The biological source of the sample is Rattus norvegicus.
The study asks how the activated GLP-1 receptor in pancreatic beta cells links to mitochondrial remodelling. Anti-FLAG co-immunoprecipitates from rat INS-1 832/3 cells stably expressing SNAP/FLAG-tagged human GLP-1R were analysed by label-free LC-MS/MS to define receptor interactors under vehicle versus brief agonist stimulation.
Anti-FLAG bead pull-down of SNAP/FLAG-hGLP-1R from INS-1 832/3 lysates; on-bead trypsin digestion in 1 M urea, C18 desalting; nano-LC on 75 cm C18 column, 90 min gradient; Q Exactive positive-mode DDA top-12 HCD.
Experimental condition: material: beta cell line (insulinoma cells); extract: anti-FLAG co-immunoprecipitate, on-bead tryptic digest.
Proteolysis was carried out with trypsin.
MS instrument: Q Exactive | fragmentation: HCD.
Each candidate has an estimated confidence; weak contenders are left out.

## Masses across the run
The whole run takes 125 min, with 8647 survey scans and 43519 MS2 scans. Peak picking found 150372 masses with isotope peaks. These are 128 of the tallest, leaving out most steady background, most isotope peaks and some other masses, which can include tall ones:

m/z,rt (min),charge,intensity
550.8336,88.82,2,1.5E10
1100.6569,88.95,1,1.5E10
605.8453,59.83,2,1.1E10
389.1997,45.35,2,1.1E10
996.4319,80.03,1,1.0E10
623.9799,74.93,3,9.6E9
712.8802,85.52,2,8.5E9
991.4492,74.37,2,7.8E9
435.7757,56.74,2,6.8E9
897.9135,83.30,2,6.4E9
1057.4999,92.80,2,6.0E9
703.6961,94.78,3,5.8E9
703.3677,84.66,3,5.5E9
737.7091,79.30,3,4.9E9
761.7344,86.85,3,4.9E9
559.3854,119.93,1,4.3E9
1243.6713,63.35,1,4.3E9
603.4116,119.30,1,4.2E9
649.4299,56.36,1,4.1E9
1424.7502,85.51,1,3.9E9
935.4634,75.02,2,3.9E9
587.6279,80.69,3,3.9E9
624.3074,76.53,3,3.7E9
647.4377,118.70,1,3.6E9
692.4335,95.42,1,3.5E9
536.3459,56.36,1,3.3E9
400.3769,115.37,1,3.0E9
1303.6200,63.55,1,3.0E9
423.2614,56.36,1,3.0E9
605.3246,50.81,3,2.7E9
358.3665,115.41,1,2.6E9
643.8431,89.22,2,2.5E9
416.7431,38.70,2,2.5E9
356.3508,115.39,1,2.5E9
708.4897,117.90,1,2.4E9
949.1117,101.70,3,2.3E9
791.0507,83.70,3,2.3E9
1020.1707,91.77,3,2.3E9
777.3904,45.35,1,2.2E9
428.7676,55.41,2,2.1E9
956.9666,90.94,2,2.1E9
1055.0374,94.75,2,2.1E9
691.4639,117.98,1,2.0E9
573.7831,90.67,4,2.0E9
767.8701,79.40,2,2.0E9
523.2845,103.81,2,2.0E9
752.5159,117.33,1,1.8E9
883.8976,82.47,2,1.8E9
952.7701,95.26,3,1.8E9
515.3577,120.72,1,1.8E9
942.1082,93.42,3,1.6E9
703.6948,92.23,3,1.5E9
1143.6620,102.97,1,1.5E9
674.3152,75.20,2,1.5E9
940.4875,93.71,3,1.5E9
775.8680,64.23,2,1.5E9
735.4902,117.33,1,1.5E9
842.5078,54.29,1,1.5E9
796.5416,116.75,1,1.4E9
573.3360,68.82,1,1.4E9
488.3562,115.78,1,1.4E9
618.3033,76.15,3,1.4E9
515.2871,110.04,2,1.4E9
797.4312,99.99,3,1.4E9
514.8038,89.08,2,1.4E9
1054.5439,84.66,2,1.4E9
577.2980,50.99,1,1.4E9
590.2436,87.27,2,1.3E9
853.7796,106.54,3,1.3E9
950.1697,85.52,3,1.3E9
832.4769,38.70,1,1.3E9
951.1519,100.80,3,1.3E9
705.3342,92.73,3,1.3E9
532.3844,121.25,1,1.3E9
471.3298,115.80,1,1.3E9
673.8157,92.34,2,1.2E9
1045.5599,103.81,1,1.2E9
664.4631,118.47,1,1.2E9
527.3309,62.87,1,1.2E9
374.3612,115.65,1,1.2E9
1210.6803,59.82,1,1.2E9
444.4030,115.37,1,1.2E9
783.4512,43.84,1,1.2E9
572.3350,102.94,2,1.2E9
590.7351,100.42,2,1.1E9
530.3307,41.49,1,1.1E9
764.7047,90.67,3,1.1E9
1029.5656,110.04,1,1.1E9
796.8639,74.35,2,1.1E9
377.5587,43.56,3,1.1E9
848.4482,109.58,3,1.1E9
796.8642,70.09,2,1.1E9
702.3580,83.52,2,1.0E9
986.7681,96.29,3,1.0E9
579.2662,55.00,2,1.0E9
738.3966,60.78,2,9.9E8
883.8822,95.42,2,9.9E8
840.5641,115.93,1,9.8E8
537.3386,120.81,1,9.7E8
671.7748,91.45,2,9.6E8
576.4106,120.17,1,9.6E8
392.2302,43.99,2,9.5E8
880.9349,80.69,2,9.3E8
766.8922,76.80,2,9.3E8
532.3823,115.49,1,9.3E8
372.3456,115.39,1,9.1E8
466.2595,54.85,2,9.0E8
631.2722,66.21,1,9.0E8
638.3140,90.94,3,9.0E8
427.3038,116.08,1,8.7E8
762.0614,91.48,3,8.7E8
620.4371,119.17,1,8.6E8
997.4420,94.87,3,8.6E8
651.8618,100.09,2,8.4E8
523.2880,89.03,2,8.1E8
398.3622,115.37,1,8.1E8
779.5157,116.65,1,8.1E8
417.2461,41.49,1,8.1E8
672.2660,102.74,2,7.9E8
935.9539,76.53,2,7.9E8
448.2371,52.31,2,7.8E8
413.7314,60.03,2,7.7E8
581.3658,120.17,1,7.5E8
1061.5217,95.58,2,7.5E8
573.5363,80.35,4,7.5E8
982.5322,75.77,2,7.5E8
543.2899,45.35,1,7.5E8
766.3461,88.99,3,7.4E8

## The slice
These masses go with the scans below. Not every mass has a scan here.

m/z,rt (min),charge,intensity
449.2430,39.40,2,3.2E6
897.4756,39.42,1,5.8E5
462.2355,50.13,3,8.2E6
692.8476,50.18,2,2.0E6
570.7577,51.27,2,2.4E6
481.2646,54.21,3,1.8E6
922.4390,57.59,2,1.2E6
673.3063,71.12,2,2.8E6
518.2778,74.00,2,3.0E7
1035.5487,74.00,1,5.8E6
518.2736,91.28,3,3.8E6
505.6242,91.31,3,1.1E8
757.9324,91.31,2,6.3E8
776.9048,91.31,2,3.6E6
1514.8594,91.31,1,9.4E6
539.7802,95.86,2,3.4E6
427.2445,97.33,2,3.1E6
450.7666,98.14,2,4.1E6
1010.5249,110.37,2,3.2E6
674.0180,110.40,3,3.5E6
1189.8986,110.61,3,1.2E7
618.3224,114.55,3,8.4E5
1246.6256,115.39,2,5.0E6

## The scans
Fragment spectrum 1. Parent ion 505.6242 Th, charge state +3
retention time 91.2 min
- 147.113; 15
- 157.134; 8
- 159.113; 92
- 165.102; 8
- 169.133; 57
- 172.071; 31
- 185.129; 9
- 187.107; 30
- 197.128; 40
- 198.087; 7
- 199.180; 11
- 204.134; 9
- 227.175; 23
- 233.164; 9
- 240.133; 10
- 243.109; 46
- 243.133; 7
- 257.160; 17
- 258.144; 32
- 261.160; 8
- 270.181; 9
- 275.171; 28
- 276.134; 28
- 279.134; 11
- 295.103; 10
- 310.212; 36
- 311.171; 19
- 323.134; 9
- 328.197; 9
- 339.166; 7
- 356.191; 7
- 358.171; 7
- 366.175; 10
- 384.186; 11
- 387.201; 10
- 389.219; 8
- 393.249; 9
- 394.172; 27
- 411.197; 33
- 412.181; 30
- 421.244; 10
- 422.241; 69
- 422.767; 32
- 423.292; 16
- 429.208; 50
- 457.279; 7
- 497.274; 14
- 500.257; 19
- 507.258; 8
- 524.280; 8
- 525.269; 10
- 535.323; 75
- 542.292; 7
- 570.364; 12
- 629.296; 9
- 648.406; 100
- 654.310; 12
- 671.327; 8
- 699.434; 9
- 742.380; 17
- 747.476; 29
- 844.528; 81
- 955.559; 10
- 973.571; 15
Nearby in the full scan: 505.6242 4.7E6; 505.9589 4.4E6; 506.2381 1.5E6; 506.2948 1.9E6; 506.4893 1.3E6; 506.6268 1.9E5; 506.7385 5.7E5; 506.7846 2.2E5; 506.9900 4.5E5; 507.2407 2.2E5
Peaks accounted for: y1 +K at 147.113; y2 +Q at 275.171; y3 +F at 422.241; y4 +L at 535.323; y5 +I at 648.406; y6 +V at 747.476; y7 +P at 844.528; y7(2+) at 422.767; y8 +E at 973.571; b2 +SV at 187.107; b4 +GN at 358.171; b5 +A at 429.208; b6 +I at 542.292; y2-18 at 257.160; y2-17 at 258.144; y8-18 at 955.559; b5-18 at 411.197; b5-17 at 412.181; b6-18 at 524.280; b6-17 at 525.269; b7-17 at 654.310; a2 at 159.113; int AI-28 at 157.134; int PV-28 at 169.133; int GN at 172.071; int AI at 185.129; int PV at 197.128; int IL-28 at 199.180; int IL at 227.175; int LF-28 at 233.164; int GNA at 243.109; int IE at 243.133; int LF at 261.160; int FQ at 276.134; int PVI at 310.212; int GNAI at 356.191; int LFQ at 389.219; int PVIL at 423.292; int PVILF at 570.364
Plausible peptides:
* SVGNAIEPVILFQK [0.99]

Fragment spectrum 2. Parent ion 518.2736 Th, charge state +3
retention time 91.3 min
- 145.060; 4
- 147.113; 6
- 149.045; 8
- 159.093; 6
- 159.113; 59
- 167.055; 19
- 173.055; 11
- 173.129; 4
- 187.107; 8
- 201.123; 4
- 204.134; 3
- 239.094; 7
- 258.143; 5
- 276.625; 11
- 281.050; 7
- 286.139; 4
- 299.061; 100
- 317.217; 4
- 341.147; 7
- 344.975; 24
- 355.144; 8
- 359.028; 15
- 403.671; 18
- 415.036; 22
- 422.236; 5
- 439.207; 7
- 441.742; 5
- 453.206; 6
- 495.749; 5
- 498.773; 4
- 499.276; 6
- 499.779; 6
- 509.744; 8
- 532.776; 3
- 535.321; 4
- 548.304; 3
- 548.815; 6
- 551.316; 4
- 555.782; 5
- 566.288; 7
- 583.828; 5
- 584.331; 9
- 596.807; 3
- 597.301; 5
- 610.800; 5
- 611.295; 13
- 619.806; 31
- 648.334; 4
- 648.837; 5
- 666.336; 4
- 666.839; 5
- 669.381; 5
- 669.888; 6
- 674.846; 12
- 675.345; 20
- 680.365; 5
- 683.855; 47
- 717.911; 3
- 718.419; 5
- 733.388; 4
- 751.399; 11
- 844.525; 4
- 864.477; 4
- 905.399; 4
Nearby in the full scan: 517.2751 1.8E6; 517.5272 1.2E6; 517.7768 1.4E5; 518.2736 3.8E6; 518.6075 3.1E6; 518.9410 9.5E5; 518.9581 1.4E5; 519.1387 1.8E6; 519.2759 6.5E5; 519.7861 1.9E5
Against scan 1, the neutral mass is about 37.95 Da heavier. Shared peaks include that scan's b2, y1, y3, y4 and y7.
Peaks accounted for: y1 +K at 147.113; y3 +FQ at 422.236; y4 +L at 535.321; y7 +PVI at 844.525; y12(2+) at 683.855; y13(2+) +V at 733.388; b2 +SV at 187.107; b9 at 905.399; y2-17 at 258.143; y12-18(2+) at 674.846; y12-17(2+) at 675.345; b4-17 at 341.147; a2 at 159.113
Plausible peptides:
* SVGNAIEPVILFQK with a calcium ion in place of two protons (+37.947 Da) (unlocalised) [0.90]

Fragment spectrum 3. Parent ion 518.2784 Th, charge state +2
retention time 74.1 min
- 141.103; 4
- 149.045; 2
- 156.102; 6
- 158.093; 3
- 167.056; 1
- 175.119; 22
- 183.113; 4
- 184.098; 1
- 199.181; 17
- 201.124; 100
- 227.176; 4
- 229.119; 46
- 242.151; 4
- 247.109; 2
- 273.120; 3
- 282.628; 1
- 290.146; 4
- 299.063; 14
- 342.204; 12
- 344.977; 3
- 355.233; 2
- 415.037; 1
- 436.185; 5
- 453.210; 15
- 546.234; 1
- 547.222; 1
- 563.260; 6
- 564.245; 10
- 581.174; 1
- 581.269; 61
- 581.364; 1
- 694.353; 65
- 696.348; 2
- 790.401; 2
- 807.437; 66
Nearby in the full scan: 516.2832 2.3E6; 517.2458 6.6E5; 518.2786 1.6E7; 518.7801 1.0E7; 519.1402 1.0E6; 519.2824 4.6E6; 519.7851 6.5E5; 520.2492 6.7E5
Peaks accounted for: y1 +R at 175.119; y2 +D at 290.146; y3 +Y at 453.210; y4 +Q at 581.269; y5 +I at 694.353; y6 +L at 807.437; b2 +DI at 229.119; b3 +L at 342.204; y1-17 at 158.093; y2-17 at 273.120; y3-17 at 436.185; y4-18 at 563.260; y4-17 at 564.245; y4-17(2+) at 282.628; a2 at 201.124; int IL-28 at 199.181; int IL at 227.176; int IQ at 242.151; int LIQ at 355.233
Plausible peptides:
* DILIQYDR [0.99]

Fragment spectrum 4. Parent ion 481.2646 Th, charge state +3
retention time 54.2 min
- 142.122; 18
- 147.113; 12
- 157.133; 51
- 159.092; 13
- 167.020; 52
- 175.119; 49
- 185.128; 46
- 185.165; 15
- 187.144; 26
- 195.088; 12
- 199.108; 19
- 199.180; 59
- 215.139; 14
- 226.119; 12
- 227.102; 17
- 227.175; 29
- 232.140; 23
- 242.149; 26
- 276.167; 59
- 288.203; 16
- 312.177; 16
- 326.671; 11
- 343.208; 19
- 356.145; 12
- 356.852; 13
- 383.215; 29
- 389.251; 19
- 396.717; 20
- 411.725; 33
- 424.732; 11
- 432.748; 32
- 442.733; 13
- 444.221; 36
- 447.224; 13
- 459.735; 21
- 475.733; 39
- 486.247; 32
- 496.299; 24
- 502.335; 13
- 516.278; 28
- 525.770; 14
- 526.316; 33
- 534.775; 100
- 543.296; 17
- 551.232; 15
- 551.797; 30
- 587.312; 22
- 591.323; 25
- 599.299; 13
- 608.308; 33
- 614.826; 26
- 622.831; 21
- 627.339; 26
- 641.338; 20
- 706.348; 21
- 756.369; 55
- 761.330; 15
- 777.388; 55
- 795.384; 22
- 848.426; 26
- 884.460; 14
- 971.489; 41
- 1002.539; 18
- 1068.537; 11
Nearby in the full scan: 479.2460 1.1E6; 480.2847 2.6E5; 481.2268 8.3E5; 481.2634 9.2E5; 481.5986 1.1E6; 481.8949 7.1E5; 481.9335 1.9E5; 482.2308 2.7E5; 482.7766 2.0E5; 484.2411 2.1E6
Peaks accounted for: y1 +R at 175.119; y2 +L at 288.203; y3 +T at 389.251; y4 +H at 526.316; y5 +D at 641.338; y6 +D at 756.369; y7 +K at 884.460; y7(2+) at 442.733; y8 +S at 971.489; y8(2+) at 486.247; y9 +P at 1068.537; y9(2+) at 534.775; y9(3+) at 356.852; y10(2+) +F at 608.308; b2 +LL at 227.175; y9-18(2+) at 525.770; y10-18(2+) at 599.299; a2 at 199.180
Plausible peptides:
* LLFPSKDDHTLR [0.99]

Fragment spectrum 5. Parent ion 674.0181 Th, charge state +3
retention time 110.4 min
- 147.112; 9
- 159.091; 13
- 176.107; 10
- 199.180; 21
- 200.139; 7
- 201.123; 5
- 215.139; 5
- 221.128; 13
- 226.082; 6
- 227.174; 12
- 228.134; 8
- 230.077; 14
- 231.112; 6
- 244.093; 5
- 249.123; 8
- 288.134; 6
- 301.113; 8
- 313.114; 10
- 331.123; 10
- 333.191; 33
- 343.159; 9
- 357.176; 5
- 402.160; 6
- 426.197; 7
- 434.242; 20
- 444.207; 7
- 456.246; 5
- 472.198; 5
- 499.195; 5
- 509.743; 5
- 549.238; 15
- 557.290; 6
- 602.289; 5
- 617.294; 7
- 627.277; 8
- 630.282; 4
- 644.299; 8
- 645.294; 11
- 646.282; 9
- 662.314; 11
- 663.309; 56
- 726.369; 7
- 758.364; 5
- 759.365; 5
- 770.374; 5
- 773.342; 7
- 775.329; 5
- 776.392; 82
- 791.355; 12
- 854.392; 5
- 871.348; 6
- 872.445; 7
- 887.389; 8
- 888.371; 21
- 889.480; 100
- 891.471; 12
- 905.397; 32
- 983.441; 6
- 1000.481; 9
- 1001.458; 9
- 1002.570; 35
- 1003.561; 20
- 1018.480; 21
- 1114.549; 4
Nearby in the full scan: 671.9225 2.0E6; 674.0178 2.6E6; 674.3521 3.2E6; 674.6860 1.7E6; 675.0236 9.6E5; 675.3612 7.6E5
Peaks accounted for: y1 +K at 147.112; y2 +W at 333.191; y3 +T at 434.242; y5 +ND at 663.309; y6 +L at 776.392; y7 +L at 889.480; b2 +FT at 249.123; b6 at 662.314; b7 +E at 791.355; b8 +N at 905.397; b9 +L at 1018.480; y5-17 at 646.282; y6-17 at 759.365; y7-17 at 872.445; b2-18 at 231.112; b6-18 at 644.299; b7-18 at 773.342; b8-18 at 887.389; b8-17 at 888.371; b9-17 at 1001.458; b10-17 at 1114.549; a2 at 221.128; int LL-28 at 199.180; int NL-28 at 200.139; int EN-18 at 226.082; int LL at 227.174; int NL at 228.134; int ND at 230.077; int EN at 244.093; int TW at 288.134; int AND at 301.113; int NDT-18 at 313.114; int NDT at 331.123; int NDL at 343.159; int LEN at 357.176; int TAND at 402.160; int LNDT at 444.207; int LLND at 456.246; Imm-W at 159.091
Plausible peptides:
* FTANDLENLLLLNDTWK [0.99]

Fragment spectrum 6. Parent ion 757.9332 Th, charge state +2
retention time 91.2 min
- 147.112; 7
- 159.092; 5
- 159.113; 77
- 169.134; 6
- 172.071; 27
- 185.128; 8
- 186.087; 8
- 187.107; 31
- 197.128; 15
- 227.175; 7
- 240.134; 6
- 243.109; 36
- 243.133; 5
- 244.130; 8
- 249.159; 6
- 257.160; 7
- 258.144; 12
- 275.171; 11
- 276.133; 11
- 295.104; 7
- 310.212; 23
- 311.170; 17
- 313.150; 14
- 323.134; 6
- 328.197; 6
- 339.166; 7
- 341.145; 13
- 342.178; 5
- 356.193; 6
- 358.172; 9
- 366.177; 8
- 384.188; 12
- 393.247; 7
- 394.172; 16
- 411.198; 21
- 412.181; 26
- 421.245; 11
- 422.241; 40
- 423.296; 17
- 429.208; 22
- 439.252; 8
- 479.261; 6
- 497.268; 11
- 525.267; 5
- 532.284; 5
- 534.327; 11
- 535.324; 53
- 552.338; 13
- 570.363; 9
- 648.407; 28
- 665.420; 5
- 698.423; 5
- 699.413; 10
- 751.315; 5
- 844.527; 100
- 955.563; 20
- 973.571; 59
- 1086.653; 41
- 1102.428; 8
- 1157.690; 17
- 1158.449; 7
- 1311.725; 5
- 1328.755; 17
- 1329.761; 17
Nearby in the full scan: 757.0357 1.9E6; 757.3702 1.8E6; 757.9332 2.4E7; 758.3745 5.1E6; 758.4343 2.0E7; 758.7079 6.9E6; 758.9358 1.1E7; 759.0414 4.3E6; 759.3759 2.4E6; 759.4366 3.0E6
Same neutral mass as scan 1, at another charge and at about the same time. Recurring here: that scan's b5, y1, y2, y3, y4, y5, y7 and y8.
Peaks accounted for: y1 +K at 147.112; y2 +Q at 275.171; y3 +F at 422.241; y4 +L at 535.324; y5 +I at 648.407; y7 +PV at 844.527; y8 +E at 973.571; y9 +I at 1086.653; y10 +A at 1157.690; y12 +GN at 1328.755; b2 +SV at 187.107; b3 +G at 244.130; b4 +N at 358.172; b5 +A at 429.208; y2-18 at 257.160; y2-17 at 258.144; y8-18 at 955.563; y12-17 at 1311.725; b4-17 at 341.145; b5-18 at 411.198; b5-17 at 412.181; b6-17 at 525.267; a2 at 159.113; int PV-28 at 169.134; int GN at 172.071; int AI at 185.128; int NA at 186.087; int PV at 197.128; int IL at 227.175; int GNA at 243.109; int IE at 243.133; int FQ at 276.133; int PVI at 310.212; int VGNA at 342.178; int GNAI at 356.193; int PVIL at 423.296; int IEPV at 439.252; int PVILF at 570.363; int PVILFQ at 698.423; y12 isotope at 1329.761
Plausible peptides:
* SVGNAIEPVILFQK [0.99]

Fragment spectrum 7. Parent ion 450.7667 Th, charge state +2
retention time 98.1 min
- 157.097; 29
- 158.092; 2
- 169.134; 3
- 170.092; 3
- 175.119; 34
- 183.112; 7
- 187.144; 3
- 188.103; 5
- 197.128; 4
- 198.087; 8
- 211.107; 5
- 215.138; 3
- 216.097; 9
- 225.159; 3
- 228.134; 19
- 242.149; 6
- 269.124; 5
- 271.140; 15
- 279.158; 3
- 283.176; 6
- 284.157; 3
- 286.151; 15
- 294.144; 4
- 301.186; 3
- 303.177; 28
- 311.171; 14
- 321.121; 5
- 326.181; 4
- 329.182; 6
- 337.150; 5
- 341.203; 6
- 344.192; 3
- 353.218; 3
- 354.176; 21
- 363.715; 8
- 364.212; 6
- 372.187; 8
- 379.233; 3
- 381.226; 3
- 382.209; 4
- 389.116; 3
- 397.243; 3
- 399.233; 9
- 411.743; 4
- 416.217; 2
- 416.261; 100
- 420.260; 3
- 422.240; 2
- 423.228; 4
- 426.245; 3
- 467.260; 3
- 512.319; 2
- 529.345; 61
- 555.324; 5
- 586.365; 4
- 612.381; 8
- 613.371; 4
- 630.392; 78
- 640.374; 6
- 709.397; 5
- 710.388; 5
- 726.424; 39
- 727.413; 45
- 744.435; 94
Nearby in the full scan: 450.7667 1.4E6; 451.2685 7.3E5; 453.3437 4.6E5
Peaks accounted for: y1 +R at 175.119; y5 at 630.392; y6 +N at 744.435; b2 +GV at 157.097; b3 +N at 271.140; b4 +K at 399.233; y1-17 at 158.092; y5-18 at 612.381; y5-17 at 613.371; y6-17 at 727.413; y6-17(2+) at 364.212; b4-18 at 381.226; b4-17 at 382.209
Plausible peptides:
* GVNKDVIR [0.80]
* something else [0.20]

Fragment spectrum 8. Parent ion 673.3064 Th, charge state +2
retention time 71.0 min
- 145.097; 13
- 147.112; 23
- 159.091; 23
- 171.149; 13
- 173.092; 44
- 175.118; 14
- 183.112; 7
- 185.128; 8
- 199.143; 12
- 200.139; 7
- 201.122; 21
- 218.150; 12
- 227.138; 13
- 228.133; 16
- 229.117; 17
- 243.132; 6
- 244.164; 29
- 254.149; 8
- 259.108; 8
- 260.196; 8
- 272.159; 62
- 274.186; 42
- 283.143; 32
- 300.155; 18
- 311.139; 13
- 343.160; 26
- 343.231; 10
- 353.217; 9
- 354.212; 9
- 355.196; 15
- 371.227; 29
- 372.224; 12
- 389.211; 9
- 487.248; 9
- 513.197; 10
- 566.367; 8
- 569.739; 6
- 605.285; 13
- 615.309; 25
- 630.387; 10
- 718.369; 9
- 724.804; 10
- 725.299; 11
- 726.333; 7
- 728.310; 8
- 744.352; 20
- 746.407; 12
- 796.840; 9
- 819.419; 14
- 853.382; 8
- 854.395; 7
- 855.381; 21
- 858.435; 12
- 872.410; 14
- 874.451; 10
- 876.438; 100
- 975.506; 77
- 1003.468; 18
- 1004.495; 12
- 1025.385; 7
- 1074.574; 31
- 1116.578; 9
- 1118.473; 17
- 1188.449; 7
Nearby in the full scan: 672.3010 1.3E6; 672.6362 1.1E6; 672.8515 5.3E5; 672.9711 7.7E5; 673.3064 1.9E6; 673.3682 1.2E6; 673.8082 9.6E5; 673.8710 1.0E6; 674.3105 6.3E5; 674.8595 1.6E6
Peaks accounted for: y1 +K at 147.112; y2 +P at 244.164; y3 +Q at 372.224; y4 +D at 487.248; y6 +GA at 615.309; y7 +E at 744.352; y8 +Q at 872.410; y10 +DM at 1118.473; b2 +(+43.01)-AL at 228.133; b3 +D at 343.160; y2-17 at 227.138; y3-18 at 354.212; y3-17 at 355.196; y7-18 at 726.333; y8-18 at 854.395; y8-17 at 855.381; a2 at 200.139
Plausible peptides:
* (+43.01)-ALDMQEGADQPK [0.85]
* something else [0.15]

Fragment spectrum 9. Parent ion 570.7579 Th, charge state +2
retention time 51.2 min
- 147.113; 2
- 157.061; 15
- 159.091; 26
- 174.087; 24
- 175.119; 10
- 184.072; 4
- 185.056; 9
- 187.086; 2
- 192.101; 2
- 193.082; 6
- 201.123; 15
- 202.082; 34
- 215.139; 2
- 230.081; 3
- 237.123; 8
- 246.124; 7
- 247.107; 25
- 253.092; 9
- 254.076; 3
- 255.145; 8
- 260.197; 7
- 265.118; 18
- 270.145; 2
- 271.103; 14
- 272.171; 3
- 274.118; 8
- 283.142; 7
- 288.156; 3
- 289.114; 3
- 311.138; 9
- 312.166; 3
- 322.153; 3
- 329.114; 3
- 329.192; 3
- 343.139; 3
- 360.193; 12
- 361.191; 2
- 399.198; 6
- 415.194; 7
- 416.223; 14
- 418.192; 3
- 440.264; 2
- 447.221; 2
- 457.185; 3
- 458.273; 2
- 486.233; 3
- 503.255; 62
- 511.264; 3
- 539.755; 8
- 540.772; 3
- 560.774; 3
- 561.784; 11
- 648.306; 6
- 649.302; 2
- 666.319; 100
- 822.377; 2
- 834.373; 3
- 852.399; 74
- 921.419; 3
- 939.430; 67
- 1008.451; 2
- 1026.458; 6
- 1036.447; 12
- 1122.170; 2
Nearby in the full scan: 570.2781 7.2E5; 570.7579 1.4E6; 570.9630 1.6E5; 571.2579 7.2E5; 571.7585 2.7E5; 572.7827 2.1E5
Peaks accounted for: y1 +R at 175.119; y2 +P at 272.171; y3 +G at 329.192; y4 +S at 416.223; y5 +S at 503.255; y6 +Y at 666.319; y7 +W at 852.399; y8 +S at 939.430; y9 +S at 1026.458; b2 +NS at 202.082; b3 +S at 289.114; y2-17 at 255.145; y3-17 at 312.166; y4-17 at 399.198; y5-17 at 486.233; y6-18 at 648.306; y7-17(2+) at 418.192; y8-18 at 921.419; y9-18 at 1008.451; b2-18 at 184.072; b2-17 at 185.056; b3-18 at 271.103; b4-18 at 457.185; a2 at 174.087; int SW-28 at 246.124; int SW at 274.118; Imm-W at 159.091
Plausible peptides:
* NSSWYSSGPR [0.99]

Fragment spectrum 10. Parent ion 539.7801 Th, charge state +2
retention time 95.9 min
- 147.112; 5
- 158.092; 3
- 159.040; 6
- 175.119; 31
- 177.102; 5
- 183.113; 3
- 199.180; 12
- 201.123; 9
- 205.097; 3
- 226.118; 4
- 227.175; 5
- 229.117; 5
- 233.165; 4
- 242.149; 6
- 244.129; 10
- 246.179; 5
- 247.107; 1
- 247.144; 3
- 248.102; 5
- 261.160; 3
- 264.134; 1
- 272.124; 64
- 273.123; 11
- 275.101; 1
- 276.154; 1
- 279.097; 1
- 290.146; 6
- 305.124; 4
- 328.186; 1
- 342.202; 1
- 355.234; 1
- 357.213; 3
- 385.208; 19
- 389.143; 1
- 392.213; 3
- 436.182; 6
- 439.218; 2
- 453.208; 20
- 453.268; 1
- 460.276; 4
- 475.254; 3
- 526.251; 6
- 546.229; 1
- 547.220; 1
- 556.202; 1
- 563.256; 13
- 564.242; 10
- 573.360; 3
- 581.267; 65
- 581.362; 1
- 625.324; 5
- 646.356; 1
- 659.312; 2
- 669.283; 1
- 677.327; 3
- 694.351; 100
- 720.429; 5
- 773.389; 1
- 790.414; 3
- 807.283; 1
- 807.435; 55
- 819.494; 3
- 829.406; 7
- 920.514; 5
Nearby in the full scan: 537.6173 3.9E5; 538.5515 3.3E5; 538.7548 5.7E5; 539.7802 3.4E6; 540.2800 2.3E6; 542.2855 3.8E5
Compared with scan 3, the neutral mass is about 43.00 Da heavier. Recurring here: scan 3's y1, y2, y3, y4, y5 and y6. Shifted by that mass: that scan's b2 to 272.124, b3 to 385.208.
Peaks accounted for: y1 +R at 175.119; y2 +D at 290.146; y3 +Y at 453.208; y4 +Q at 581.267; y5 +I at 694.351; y6 +L at 807.435; y7 +I at 920.514; b1 +(+43.01)-D at 159.040; b2 +I at 272.124; b3 +L at 385.208; y1-17 at 158.092; y3-17 at 436.182; y4-18 at 563.256; y4-17 at 564.242; y5-17 at 677.327; y6-17 at 790.414; a2 at 244.129; a3 at 357.213; int IL-28 at 199.180; int IL at 227.175; int IQ at 242.149; int YD at 279.097; int LIQ at 355.234
Plausible peptides:
* (+43.01)-DILIQYDR [0.90]

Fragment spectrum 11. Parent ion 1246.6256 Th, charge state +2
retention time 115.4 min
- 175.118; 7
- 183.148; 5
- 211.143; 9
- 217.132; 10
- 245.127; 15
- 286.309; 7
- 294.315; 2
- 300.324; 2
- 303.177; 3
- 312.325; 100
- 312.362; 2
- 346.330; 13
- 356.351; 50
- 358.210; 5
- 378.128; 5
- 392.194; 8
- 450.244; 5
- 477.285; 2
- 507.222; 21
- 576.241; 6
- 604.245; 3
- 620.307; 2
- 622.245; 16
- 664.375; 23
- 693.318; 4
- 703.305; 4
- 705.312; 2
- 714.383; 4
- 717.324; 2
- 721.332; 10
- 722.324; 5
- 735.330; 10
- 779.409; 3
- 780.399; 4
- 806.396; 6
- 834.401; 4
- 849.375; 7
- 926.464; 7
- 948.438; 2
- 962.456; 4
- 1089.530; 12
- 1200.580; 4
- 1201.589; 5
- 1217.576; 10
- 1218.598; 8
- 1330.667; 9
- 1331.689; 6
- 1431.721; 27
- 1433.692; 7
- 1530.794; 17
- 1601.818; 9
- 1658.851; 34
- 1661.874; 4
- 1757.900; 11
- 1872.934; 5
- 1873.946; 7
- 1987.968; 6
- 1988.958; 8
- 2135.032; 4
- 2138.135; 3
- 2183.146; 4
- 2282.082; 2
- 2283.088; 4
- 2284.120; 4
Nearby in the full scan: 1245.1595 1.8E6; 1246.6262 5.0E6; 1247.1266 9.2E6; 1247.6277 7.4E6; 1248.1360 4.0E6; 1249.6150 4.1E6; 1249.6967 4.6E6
Peaks accounted for: y1 +R at 175.118; y2 +Q at 303.177; y3 +F at 450.244; y5 +TL at 664.375; y6 +D at 779.409; y7 +F at 926.464; y8 +Y at 1089.530; y9 +Q at 1217.576; y10 +L at 1330.667; y11 +T at 1431.721; y12 +V at 1530.794; y13 +A at 1601.818; y14 +G at 1658.851; y15 +V at 1757.900; y16 +D at 1872.934; y17 +D at 1987.968; y18 +F at 2135.032; y19 +F at 2282.082; b2 +IP at 211.143; b3 +F at 358.210; b5 +FD at 620.307; b6 +D at 735.330; b7 +V at 834.401; b9 +GA at 962.456; y9-17 at 1200.580; b6-18 at 717.324; a2 at 183.148; int FDD at 378.128; int PFF at 392.194; int PFFD at 507.222; int PFFDD at 622.245; y9-17 isotope at 1201.589; y16 isotope at 1873.946; y17 isotope at 1988.958; y19 isotope at 2283.088
Plausible peptides:
* IPFFDDVGAVTLQYFDTLFQR [0.99]

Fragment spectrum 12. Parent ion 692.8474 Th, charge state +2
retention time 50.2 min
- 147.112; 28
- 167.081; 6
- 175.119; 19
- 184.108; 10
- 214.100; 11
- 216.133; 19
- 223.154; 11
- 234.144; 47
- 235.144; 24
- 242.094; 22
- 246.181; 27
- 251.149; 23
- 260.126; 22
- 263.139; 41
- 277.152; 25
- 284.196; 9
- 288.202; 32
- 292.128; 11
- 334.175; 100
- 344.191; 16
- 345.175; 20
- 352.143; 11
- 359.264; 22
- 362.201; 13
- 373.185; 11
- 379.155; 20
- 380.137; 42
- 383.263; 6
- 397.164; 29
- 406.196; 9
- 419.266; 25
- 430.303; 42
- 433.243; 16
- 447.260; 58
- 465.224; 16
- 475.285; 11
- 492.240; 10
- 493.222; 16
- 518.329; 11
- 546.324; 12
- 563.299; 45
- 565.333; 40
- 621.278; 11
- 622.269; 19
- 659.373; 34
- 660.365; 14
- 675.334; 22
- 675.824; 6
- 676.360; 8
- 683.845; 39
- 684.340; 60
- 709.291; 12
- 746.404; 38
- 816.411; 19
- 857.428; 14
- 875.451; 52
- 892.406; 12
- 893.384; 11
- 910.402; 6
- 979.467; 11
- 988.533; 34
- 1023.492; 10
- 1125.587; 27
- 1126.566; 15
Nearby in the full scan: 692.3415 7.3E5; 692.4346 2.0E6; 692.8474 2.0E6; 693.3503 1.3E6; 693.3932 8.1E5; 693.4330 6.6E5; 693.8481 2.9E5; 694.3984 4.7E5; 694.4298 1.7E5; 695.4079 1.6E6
Peaks accounted for: y1 +K at 147.112; y2 +S at 234.144; y3 +Q at 362.201; y4 +L at 475.285; y6 +PS at 659.373; y7 +S at 746.404; y8 +E at 875.451; y9 +L at 988.533; y10 +H at 1125.587; y10(2+) at 563.299; b3 +QMH at 397.164; b8 at 910.402; b9 +L at 1023.492; y2-18 at 216.133; y3-18 at 344.191; y3-17 at 345.175; y8-18 at 857.428; b2-18 at 242.094; b3-18 at 379.155; b3-17 at 380.137; b4-18 at 492.240; b4-17 at 493.222; b5-18 at 621.278; b5-17 at 622.269; b6-17 at 709.291; b8-18 at 892.406; b8-17 at 893.384; parent-18(2+) at 683.845; parent-17(2+) at 684.340; int HL-28 at 223.154; int HL at 251.149
Plausible peptides:
* QMHLESPSLQSK [0.99]

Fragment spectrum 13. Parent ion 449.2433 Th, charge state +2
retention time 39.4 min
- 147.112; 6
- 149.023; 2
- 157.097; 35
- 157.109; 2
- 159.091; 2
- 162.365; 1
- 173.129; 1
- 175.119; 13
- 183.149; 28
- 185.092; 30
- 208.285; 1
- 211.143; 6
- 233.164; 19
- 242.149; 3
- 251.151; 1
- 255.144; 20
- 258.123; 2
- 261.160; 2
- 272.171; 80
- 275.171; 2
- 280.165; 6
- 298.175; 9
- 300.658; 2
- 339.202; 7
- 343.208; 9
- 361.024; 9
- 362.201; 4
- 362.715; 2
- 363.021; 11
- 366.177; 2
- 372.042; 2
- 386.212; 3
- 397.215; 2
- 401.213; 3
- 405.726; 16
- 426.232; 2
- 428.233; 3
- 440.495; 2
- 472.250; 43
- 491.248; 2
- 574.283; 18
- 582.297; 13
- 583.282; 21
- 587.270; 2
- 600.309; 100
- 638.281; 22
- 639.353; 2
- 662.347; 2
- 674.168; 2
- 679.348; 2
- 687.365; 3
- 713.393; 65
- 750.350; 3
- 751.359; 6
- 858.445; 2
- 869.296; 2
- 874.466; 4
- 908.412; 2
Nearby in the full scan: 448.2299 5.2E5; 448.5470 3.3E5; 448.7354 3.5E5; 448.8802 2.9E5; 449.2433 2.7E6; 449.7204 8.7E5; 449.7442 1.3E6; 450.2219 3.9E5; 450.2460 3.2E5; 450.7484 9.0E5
Peaks accounted for: y1 +R at 175.119; y2 +P at 272.171; y3 +E at 401.213; y4 +A at 472.250; y5 +Q at 600.309; y5(2+) at 300.658; y6 +I at 713.393; y7(2+) +P at 405.726; b2 +SP at 185.092; b3 +I at 298.175; b4 +Q at 426.232; y1-18 at 157.109; y2-17 at 255.144; y5-18 at 582.297; y5-17 at 583.282; y7-17(2+) at 397.215; b3-18 at 280.165; a2 at 157.097; int PI-28 at 183.149; int PI at 211.143; int IQ at 242.149; int PIQ at 339.202
Plausible peptides:
* SPIQAEPR [0.99]

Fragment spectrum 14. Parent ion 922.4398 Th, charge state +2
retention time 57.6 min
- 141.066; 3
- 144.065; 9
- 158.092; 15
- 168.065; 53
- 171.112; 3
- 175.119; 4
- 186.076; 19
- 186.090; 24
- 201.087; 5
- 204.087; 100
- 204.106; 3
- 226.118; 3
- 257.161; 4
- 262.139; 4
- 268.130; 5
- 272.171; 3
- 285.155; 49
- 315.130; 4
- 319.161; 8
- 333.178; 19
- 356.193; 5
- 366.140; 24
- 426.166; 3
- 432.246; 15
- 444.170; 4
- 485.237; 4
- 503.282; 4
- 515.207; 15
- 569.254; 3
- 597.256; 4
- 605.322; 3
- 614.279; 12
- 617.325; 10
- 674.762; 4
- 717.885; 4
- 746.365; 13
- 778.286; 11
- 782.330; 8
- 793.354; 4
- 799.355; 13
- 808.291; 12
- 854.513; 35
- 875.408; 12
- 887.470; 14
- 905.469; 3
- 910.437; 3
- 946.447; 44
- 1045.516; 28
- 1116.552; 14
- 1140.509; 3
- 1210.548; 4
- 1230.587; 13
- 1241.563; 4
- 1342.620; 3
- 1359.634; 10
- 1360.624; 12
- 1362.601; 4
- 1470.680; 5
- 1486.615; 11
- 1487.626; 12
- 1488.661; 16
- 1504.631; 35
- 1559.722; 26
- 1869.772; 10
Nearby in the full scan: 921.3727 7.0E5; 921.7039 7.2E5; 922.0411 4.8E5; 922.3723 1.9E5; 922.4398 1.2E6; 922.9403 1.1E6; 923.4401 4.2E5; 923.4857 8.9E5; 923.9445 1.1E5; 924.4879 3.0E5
Peaks accounted for: y2 +DK at 262.139; y3 +A at 333.178; y4 +V at 432.246; y5 +A at 503.282; y6 +N at 617.325; y7 +E at 746.365; y8 +E at 875.408; y9 +A at 946.447; y10 +V at 1045.516; y11 +A at 1116.552; y12 +N at 1230.587; y13 +E at 1359.634; y14 +E at 1488.661; y15 +A at 1559.722; b2 +NA at 186.090; b3 +V at 285.155; b4 +A at 356.193; b5 +E at 485.237; b6 +E at 614.279; b8 +NA at 799.355; y13-17 at 1342.620; y14-18 at 1470.680; b3-17 at 268.130; b6-17 at 597.256; b8-17 at 782.330; a2 at 158.092; a3 at 257.161; int AV at 171.112; int AE at 201.087; int ENA at 315.130; int AEEN at 444.170
Plausible peptides:
* NAVAEENAVAEENAVADK [0.99]

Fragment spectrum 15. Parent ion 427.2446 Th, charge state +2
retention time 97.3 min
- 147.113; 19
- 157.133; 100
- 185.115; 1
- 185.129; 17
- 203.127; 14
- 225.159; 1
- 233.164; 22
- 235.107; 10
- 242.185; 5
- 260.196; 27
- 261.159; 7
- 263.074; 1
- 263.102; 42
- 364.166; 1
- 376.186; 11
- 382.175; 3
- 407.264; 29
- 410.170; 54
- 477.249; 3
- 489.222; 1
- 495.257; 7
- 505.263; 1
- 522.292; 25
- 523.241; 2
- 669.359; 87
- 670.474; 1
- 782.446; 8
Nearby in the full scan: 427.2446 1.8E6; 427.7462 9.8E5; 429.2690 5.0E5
Peaks accounted for: y1 +K at 147.113; y2 +L at 260.196; y3 +F at 407.264; y4 +D at 522.292; y5 +F at 669.359; y6 +L at 782.446; b2 +AL at 185.129; y2-18 at 242.185; y4-17 at 505.263; a2 at 157.133; int LF-28 at 233.164; int FD-28 at 235.107; int LF at 261.159; int FD at 263.102; int LFD at 376.186; int FDF at 410.170
Plausible peptides:
* ALFDFLK [0.99]

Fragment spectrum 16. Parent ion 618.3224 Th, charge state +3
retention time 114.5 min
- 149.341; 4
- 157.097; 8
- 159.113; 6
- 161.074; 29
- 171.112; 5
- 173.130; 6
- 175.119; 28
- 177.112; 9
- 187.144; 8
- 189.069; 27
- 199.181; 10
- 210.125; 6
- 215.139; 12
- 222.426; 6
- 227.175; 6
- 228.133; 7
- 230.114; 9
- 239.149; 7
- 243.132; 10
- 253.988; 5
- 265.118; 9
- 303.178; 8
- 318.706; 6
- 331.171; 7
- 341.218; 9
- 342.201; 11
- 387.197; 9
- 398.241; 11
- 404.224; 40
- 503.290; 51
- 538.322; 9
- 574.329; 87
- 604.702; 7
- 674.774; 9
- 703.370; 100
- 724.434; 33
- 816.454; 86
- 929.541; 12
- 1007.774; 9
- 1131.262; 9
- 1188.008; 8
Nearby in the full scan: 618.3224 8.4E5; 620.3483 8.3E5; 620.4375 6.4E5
Peaks accounted for: y1 +R at 175.119; y2 +Q at 303.178; y3 +T at 404.224; y4 +V at 503.290; y5 +A at 574.329; y6 +E at 703.370; y7 +L at 816.454; y8 +L at 929.541; b2 +GM at 189.069; y3-17 at 387.197; a2 at 161.074; int AV at 171.112; int TL-28 at 187.144; int LL-28 at 199.181; int TL at 215.139; int LL at 227.175; int TQ at 230.114; int LE at 243.132; int YT at 265.118; int LDL at 342.201
Plausible peptides:
* GMEYTLDLLLEAVTQR picked at isotope +1 [0.99]

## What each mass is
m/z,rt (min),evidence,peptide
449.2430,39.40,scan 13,SPIQAEPR
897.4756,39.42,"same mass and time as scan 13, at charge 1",SPIQAEPR
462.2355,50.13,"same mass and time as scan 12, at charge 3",QMHLESPSLQSK
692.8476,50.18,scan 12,QMHLESPSLQSK
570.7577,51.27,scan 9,NSSWYSSGPR
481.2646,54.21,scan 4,LLFPSKDDHTLR
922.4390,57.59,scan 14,NAVAEENAVAEENAVADK
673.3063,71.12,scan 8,(+43.01)-ALDMQEGADQPK
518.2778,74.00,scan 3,DILIQYDR
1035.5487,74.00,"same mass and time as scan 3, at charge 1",DILIQYDR
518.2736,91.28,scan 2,"SVGNAIEPVILFQK plus a calcium ion in place of two protons (+37.947 Da), site not determined"
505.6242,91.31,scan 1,SVGNAIEPVILFQK
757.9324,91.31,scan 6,SVGNAIEPVILFQK
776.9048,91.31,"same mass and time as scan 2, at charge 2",SVGNAIEPVILFQK with a calcium ion in place of two protons (+37.947 Da); the site is not settled
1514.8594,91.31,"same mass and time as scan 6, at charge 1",SVGNAIEPVILFQK
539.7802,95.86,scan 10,(+43.01)-DILIQYDR
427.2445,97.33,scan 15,ALFDFLK
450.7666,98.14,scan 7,GVNKDVIR (uncertain)
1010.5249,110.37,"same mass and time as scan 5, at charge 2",FTANDLENLLLLNDTWK
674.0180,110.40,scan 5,FTANDLENLLLLNDTWK
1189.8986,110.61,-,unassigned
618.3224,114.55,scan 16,GMEYTLDLLLEAVTQR picked at isotope +1
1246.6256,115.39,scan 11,IPFFDDVGAVTLQYFDTLFQR